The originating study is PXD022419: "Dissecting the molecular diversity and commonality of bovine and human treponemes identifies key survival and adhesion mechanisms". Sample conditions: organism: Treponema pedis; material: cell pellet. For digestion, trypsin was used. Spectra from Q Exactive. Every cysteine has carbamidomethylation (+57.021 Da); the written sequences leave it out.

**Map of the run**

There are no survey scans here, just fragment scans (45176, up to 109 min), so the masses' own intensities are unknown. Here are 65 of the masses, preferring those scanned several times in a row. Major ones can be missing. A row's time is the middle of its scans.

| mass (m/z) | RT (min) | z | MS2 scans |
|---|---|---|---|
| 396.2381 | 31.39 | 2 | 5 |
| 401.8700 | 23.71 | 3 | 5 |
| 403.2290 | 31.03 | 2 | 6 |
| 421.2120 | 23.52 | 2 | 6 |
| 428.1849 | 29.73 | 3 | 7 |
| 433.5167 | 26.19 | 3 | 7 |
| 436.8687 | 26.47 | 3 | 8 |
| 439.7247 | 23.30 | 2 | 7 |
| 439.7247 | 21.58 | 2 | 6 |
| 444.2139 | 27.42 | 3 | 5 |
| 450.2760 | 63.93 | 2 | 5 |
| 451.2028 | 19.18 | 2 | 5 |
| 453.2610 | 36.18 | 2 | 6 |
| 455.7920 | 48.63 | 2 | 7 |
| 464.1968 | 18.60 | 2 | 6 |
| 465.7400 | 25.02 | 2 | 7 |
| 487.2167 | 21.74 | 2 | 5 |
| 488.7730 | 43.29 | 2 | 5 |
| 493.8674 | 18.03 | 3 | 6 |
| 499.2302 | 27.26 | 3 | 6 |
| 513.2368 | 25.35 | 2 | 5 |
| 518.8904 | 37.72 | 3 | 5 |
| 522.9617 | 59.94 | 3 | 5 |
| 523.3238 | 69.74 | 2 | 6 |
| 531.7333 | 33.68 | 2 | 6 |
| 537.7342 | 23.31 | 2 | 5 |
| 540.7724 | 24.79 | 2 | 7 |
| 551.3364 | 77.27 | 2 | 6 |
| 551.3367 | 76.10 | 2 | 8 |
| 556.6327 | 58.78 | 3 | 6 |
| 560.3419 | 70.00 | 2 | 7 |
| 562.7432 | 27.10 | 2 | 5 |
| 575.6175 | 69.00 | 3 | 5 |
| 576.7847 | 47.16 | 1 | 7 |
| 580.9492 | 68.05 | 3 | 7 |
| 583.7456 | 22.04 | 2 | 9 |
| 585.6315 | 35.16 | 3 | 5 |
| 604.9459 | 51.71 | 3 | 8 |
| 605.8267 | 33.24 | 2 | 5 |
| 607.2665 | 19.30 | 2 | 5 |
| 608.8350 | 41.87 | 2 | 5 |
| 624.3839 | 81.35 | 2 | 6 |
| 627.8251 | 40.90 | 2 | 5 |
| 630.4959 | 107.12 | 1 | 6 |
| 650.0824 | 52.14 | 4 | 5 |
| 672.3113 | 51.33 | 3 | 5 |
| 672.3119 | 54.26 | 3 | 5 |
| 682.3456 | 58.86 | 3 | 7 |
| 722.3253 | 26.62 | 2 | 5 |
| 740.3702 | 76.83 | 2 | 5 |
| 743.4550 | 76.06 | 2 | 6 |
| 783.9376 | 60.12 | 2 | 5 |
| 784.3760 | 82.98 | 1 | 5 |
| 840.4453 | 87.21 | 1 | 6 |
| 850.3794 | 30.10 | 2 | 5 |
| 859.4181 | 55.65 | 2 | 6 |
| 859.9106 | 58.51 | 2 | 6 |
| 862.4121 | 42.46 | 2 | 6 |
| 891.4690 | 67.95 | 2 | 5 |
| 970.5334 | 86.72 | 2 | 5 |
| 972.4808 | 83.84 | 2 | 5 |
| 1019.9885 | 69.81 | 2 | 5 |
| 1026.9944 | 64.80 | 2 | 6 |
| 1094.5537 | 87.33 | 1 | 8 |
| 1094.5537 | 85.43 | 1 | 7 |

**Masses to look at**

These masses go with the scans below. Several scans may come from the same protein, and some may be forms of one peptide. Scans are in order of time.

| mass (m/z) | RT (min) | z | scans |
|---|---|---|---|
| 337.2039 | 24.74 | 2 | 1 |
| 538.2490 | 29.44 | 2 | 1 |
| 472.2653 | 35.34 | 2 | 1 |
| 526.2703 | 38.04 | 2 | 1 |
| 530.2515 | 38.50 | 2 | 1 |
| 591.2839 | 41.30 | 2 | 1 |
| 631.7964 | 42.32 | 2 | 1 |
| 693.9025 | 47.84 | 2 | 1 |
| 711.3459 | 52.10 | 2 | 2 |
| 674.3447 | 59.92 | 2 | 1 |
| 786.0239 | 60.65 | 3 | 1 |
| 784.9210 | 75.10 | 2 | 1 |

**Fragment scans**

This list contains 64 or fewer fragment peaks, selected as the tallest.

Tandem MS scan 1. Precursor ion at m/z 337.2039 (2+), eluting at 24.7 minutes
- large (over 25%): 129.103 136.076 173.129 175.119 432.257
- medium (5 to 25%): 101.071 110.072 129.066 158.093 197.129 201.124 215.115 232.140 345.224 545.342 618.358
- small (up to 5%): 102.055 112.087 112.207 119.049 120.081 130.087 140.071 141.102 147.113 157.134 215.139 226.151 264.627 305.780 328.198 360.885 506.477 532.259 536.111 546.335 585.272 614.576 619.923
Ranked matches: {"GAISIGR": 0.99}
Peak labels: 175.119 -> y1 +R; 232.140 -> y2 +G; 345.224 -> y3 +I; 432.257 -> y4 +S; 545.342 -> y5 +I; 129.066 -> b2 +GA; 158.093 -> y1-NH3; 215.115 -> y2-NH3; 101.071 -> a2; 328.198 -> p-H2O(2+); 173.129 -> internal IS-CO; 201.124 -> internal IS; 112.087 -> immonium R-NH3

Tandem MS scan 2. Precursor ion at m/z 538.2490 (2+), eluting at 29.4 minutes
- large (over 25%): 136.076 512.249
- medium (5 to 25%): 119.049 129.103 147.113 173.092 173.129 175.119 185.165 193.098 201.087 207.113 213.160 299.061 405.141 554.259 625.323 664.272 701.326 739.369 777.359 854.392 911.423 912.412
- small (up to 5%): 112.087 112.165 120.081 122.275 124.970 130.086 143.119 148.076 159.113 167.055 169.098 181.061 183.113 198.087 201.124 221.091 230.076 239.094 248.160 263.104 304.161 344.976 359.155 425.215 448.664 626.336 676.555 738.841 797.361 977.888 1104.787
Ranked matches: {"YGDNLSSYR isolated at M+1": 0.90, "INM(ox)FYSER": 0.05}
Peak labels (top candidate): 175.119 -> y1 +R; 425.215 -> y3 +SY; 512.249 -> y4 +S; 625.323 -> y5 +L; 739.369 -> y6 +N; 854.392 -> y7 +D; 911.423 -> y8 +G; 221.091 -> b2 +YG; 304.161 -> y5-H2O(2+); 193.098 -> a2; 173.129 -> internal LS-CO; 183.113 -> internal LS-H2O; 201.124 -> internal LS; 230.076 -> internal DN; 112.087 -> immonium R-NH3; 136.076 -> immonium Y

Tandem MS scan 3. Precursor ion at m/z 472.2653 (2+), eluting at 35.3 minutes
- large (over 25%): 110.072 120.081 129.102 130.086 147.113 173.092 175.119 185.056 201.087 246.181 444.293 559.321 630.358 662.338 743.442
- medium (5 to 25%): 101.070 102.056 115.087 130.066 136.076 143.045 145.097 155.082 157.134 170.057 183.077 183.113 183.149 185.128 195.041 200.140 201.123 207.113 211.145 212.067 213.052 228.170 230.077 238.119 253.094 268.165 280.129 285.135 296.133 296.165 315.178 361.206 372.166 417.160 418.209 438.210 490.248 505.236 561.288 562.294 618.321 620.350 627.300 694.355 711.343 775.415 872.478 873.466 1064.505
Ranked matches: {"EAIADGLVR": 0.50, "EAIADGIVR": 0.50}
Peak labels (top candidate): 175.119 -> y1 +R; 444.293 -> y4 +GLV; 559.321 -> y5 +D; 630.358 -> y6 +A; 743.442 -> y7 +I; 201.087 -> b2 +EA; 183.077 -> b2-H2O; 102.056 -> a1; 173.092 -> a2

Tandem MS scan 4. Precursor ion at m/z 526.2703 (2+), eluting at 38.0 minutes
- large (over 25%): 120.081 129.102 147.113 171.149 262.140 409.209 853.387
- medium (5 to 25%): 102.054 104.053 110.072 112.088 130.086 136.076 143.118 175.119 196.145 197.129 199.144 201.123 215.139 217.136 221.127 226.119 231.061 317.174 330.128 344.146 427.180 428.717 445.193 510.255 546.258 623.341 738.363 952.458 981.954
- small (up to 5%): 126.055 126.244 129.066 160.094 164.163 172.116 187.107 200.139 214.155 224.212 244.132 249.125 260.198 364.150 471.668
Ranked matches: {"VVDDLTFDK": 0.99}
Peak labels: 147.113 -> y1 +K; 262.140 -> y2 +D; 409.209 -> y3 +F; 510.255 -> y4 +T; 623.341 -> y5 +L; 738.363 -> y6 +D; 853.387 -> y7 +D; 952.458 -> y8 +V; 199.144 -> b2 +VV; 129.102 -> y1-H2O; 130.086 -> y1-NH3; 244.132 -> y2-H2O; 171.149 -> a2; 197.129 -> internal LT-H2O; 215.139 -> internal LT; 221.127 -> internal TF-CO; 231.061 -> internal DD; 249.125 -> internal TF; 330.128 -> internal VDD; 344.146 -> internal DDL; 364.150 -> internal TFD; 445.193 -> internal DDLT; 120.081 -> immonium F

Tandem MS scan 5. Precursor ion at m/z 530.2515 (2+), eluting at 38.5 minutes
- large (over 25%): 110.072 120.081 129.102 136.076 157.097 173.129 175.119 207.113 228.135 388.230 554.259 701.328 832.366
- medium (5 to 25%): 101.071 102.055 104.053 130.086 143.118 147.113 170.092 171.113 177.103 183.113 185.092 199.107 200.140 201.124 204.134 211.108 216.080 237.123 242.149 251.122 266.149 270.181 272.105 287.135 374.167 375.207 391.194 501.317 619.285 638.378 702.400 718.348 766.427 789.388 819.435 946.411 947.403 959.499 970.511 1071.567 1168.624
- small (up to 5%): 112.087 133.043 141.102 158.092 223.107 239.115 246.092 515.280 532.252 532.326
Ranked matches: {"INMFYSER": 0.99}
Peak labels: 175.119 -> y1 +R; 391.194 -> y3 +SE; 554.259 -> y4 +Y; 701.328 -> y5 +F; 832.366 -> y6 +M; 946.411 -> y7 +N; 228.135 -> b2 +IN; 158.092 -> y1-NH3; 287.135 -> y2-NH3; 374.167 -> y3-NH3; 211.108 -> b2-NH3; 200.140 -> a2; 102.055 -> immonium E; 104.053 -> immonium M; 112.087 -> immonium R-NH3; 120.081 -> immonium F; 136.076 -> immonium Y
Probable second peptide in the scan: YAPSPTGFQHIGGVR (3+), giving 388.230 -> y4; 501.317 -> y5; 638.378 -> y6; 1071.567 -> y10; 1168.624 -> y11

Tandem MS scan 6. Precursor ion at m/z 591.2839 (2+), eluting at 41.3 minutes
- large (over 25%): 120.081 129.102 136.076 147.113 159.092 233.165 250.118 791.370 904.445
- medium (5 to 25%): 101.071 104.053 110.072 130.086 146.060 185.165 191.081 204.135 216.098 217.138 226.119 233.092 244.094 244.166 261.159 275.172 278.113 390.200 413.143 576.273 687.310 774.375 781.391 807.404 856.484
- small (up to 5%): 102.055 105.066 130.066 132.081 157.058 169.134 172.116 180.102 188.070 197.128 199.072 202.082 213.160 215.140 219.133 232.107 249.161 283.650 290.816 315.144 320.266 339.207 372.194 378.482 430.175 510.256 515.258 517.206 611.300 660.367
Ranked matches: {"NYLSQWDAGK": 0.99}
Peak labels: 147.113 -> y1 +K; 204.135 -> y2 +G; 275.172 -> y3 +A; 390.200 -> y4 +D; 576.273 -> y5 +W; 791.370 -> y7 +SQ; 904.445 -> y8 +L; 278.113 -> b2 +NY; 129.102 -> y1-H2O; 130.086 -> y1-NH3; 687.310 -> y6-NH3; 250.118 -> a2; 216.098 -> internal SQ; 244.094 -> internal DAG; 315.144 -> internal QW; 430.175 -> internal QWD; 515.258 -> internal LSQW; 517.206 -> internal SQWD; 101.071 -> immonium Q; 136.076 -> immonium Y; 159.092 -> immonium W

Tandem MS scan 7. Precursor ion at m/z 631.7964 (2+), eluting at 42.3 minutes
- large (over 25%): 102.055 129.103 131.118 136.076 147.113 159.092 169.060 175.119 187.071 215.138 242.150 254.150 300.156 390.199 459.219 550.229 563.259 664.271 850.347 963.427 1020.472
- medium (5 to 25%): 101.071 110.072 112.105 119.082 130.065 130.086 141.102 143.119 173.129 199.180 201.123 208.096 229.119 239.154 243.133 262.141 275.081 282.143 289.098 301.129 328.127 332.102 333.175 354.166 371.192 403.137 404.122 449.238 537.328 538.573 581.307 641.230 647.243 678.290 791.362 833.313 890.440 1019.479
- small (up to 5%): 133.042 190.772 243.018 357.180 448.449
Ranked matches: {"EGILWNCGADK": 0.99}
Peak labels: 147.113 -> y1 +K; 262.141 -> y2 +D; 333.175 -> y3 +A; 390.199 -> y4 +G; 550.229 -> y5 +C; 664.271 -> y6 +N; 850.347 -> y7 +W; 963.427 -> y8 +L; 187.071 -> b2 +EG; 300.156 -> b3 +I; 129.103 -> y1-H2O; 130.086 -> y1-NH3; 647.243 -> y6-NH3; 833.313 -> y7-NH3; 169.060 -> b2-H2O; 282.143 -> b3-H2O; 581.307 -> b5-H2O; 102.055 -> a1; 275.081 -> internal NC; 289.098 -> internal CGA; 301.129 -> internal WN; 332.102 -> internal NCG; 403.137 -> internal NCGA; 404.122 -> internal CGAD; 133.042 -> immonium C(cam); 159.092 -> immonium W
Probable second peptide in the scan: LQEVIDICDR (2+), giving 175.119 -> y1; 242.150 -> b2; 371.192 -> b3; 563.259 -> y4; 678.290 -> y5; 890.440 -> y7; 1019.479 -> y8

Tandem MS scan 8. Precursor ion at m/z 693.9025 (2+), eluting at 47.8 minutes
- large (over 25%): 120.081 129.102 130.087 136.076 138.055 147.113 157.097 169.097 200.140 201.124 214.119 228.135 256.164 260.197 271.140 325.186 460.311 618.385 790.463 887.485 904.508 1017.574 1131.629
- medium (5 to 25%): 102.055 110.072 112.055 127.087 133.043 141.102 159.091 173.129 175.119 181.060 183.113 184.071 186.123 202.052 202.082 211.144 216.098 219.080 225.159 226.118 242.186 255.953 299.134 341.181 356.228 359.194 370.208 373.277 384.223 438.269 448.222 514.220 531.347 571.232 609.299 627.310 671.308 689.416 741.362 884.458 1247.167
Ranked matches: {"VGVNLNTASASLLK": 0.99}
Peak labels: 147.113 -> y1 +K; 260.197 -> y2 +L; 373.277 -> y3 +L; 460.311 -> y4 +S; 531.347 -> y5 +A; 618.385 -> y6 +S; 689.416 -> y7 +A; 790.463 -> y8 +T; 904.508 -> y9 +N; 1017.574 -> y10 +L; 1131.629 -> y11 +N; 157.097 -> b2 +VG; 256.164 -> b3 +V; 370.208 -> b4 +N; 130.087 -> y1-NH3; 242.186 -> y2-H2O; 887.485 -> y9-NH3; 129.102 -> a2; 173.129 -> internal SL-CO; 183.113 -> internal SL-H2O; 186.123 -> internal VN-CO; 200.140 -> internal NL-CO; 201.124 -> internal SL; 214.119 -> internal VN; 216.098 -> internal NT; 228.135 -> internal NL; 271.140 -> internal GVN; 359.194 -> internal SASL; 384.223 -> internal GVNL

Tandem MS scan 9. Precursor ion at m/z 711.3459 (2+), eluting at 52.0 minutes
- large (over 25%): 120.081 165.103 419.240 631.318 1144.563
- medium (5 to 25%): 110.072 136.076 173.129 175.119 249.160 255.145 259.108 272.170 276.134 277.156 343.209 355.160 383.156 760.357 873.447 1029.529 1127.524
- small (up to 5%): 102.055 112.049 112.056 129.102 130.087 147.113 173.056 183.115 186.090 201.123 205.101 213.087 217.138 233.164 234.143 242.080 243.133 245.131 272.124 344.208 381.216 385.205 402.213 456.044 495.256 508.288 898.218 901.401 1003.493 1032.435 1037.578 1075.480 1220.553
Ranked matches: {"LYLMSTSMNFSK": 0.99}
Peak labels: 147.113 -> y1 +K; 234.143 -> y2 +S; 381.216 -> y3 +F; 495.256 -> y4 +N; 901.401 -> y8; 1032.435 -> y9 +M; 277.156 -> b2 +LY; 129.102 -> y1-H2O; 130.087 -> y1-NH3; 1127.524 -> y10-H2O; 249.160 -> a2; 120.081 -> immonium F; 136.076 -> immonium Y

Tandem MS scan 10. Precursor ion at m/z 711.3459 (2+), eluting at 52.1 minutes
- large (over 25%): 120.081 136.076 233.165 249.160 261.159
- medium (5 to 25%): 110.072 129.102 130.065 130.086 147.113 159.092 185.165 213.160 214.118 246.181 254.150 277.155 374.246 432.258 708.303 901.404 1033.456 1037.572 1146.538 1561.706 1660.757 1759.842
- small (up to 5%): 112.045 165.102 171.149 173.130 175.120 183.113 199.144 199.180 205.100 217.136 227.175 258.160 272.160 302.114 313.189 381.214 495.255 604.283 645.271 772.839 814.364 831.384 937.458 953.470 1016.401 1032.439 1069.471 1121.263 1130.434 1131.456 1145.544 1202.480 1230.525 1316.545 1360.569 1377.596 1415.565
Same precursor as scan 9 and at about the same time. Recurring here: that scan's b2, y1, y3, y4, y8 and y9.
Ranked matches: {"LYLMSTSMNFSK": 0.99}
Peak labels: 147.113 -> y1 +K; 381.214 -> y3 +FS; 495.255 -> y4 +N; 814.364 -> y7 +TSM; 901.404 -> y8 +S; 1032.439 -> y9 +M; 1145.544 -> y10 +L; 277.155 -> b2 +LY; 129.102 -> y1-H2O; 130.086 -> y1-NH3; 249.160 -> a2; 120.081 -> immonium F; 136.076 -> immonium Y; 1146.538 -> y10+i
Probable second peptide in the scan: FLLVVNAGNHDKDYDWVK (3+), giving 246.181 -> y2; 261.159 -> b2; 374.246 -> b3; 432.258 -> y3; 953.470 -> y7; 1561.706 -> y13; 1759.842 -> y15

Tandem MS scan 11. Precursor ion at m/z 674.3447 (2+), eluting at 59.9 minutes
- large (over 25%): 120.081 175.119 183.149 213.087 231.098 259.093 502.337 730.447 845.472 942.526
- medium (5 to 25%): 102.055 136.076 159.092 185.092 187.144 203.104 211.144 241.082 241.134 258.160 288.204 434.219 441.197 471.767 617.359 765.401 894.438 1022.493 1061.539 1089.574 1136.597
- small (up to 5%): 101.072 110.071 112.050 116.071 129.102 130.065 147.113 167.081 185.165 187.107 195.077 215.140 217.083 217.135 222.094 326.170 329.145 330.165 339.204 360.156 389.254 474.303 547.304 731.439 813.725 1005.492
Ranked matches: {"EEFPDLDLTIR": 0.99}
Peak labels: 175.119 -> y1 +R; 288.204 -> y2 +I; 389.254 -> y3 +T; 502.337 -> y4 +L; 617.359 -> y5 +D; 730.447 -> y6 +L; 845.472 -> y7 +D; 942.526 -> y8 +P; 471.767 -> y8(2+); 259.093 -> b2 +EE; 241.082 -> b2-H2O; 102.055 -> a1; 231.098 -> a2; 185.092 -> internal PD-CO; 187.144 -> internal LT-CO; 213.087 -> internal PD; 215.140 -> internal LT; 326.170 -> internal PDL; 330.165 -> internal DLT; 360.156 -> internal FPD; 441.197 -> internal PDLD; 120.081 -> immonium F

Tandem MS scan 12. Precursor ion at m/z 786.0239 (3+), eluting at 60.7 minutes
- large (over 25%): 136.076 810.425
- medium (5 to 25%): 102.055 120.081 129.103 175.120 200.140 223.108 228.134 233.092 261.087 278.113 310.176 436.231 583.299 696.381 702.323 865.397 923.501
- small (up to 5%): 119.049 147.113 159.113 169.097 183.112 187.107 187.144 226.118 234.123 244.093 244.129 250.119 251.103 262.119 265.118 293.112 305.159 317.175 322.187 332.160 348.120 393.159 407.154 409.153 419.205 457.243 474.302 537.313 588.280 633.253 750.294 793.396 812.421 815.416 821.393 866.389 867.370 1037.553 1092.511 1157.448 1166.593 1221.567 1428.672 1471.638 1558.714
Ranked matches: {"YNYDDKEFDENINLFNFR": 0.99}
Peak labels: 175.120 -> y1 +R; 322.187 -> y2 +F; 436.231 -> y3 +N; 583.299 -> y4 +F; 696.381 -> y5 +L; 810.425 -> y6 +N; 923.501 -> y7 +I; 1037.553 -> y8 +N; 1166.593 -> y9 +E; 278.113 -> b2 +YN; 305.159 -> y2-NH3; 419.205 -> y3-NH3; 793.396 -> y6-NH3; 261.087 -> b2-NH3; 250.119 -> a2; 200.140 -> internal NI-CO; 228.134 -> internal NI; 234.123 -> internal FN-CO; 244.093 -> internal EN; 244.129 -> internal DK; 262.119 -> internal FN; 102.055 -> immonium E; 120.081 -> immonium F; 136.076 -> immonium Y

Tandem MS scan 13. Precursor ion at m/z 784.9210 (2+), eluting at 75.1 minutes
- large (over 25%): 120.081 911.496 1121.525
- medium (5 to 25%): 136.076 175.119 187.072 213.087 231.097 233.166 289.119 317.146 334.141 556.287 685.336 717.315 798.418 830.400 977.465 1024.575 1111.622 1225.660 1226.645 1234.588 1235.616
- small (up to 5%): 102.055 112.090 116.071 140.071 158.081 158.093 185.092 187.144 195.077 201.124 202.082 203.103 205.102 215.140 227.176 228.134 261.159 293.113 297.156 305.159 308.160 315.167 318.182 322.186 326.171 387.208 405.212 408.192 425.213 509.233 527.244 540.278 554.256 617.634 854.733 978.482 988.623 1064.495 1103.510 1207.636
Ranked matches: {"ETINSLLLESFFR": 0.99}
Peak labels: 175.119 -> y1 +R; 322.186 -> y2 +F; 556.287 -> y4 +SF; 685.336 -> y5 +E; 798.418 -> y6 +L; 911.496 -> y7 +L; 1024.575 -> y8 +L; 1111.622 -> y9 +S; 1225.660 -> y10 +N; 231.097 -> b2 +ET; 158.093 -> y1-NH3; 305.159 -> y2-NH3; 1207.636 -> y10-H2O; 213.087 -> b2-H2O; 326.171 -> b3-H2O; 527.244 -> b5-H2O; 102.055 -> a1; 203.103 -> a2; 187.144 -> internal TI-CO; 201.124 -> internal SL; 202.082 -> internal NS; 215.140 -> internal TI; 227.176 -> internal LL; 228.134 -> internal IN; 297.156 -> internal INS-H2O; 315.167 -> internal INS; 120.081 -> immonium F
Probable second peptide in the scan: DAFLGSFLYEYSR (2+), giving 187.072 -> b2; 334.141 -> b3; 425.213 -> y3; 554.256 -> y4; 717.315 -> y5; 830.400 -> y6; 1121.525 -> y9

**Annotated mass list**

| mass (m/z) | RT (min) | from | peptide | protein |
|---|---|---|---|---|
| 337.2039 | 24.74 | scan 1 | GAISIGR | Competence protein ComEA helix-hairpin-helix repeat region (A0AA87NN62) |
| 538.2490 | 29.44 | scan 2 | YGDNLSSYR isolated at M+1 | Methyl-accepting chemotaxis protein (S5ZXT0) |
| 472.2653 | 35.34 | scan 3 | EAIADGLVR (I or L uncertain) | Competence protein ComEA helix-hairpin-helix repeat region (A0AA87NN62) |
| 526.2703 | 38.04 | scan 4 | VVDDLTFDK | Uncharacterized protein (S5ZNU5) |
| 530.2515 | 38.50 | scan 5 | INMFYSER | Uncharacterized protein (S5ZNU5) |
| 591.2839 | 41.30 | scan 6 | NYLSQWDAGK | Uncharacterized protein (S5ZNU5) |
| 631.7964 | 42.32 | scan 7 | EGILWNCGADK | Uncharacterized protein (S5ZNU5) |
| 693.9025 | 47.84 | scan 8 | VGVNLNTASASLLK | Competence protein ComEA helix-hairpin-helix repeat region (A0AA87NN62) |
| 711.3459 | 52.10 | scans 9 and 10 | LYLMSTSMNFSK | Uncharacterized protein (S5ZNU5) |
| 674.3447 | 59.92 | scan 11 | EEFPDLDLTIR | Competence protein ComEA helix-hairpin-helix repeat region (A0AA87NN62) |
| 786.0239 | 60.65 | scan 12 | YNYDDKEFDENINLFNFR | Uncharacterized protein (S5ZNU5) |
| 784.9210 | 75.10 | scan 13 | ETINSLLLESFFR | Uncharacterized protein (S5ZNU5) |

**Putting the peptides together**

- Scans 1, 3, 8 and 11: 4 peptides of Competence protein ComEA helix-hairpin-helix repeat region (HMPREF9195_00859, A0AA87NN62, Treponema medium). These scans cover residues 281-289, 432-449 and 495-508 of its 801 residues.
- Scans 4, 5, 6, 7, 9, 10, 12 and 13: 7 peptides of Uncharacterized protein (TPE_1808, S5ZNU5, Treponema pedis). These scans cover residues 36-45, 47-55, 64-76, 125-142, 227-237 and 265-284 of its 303 residues.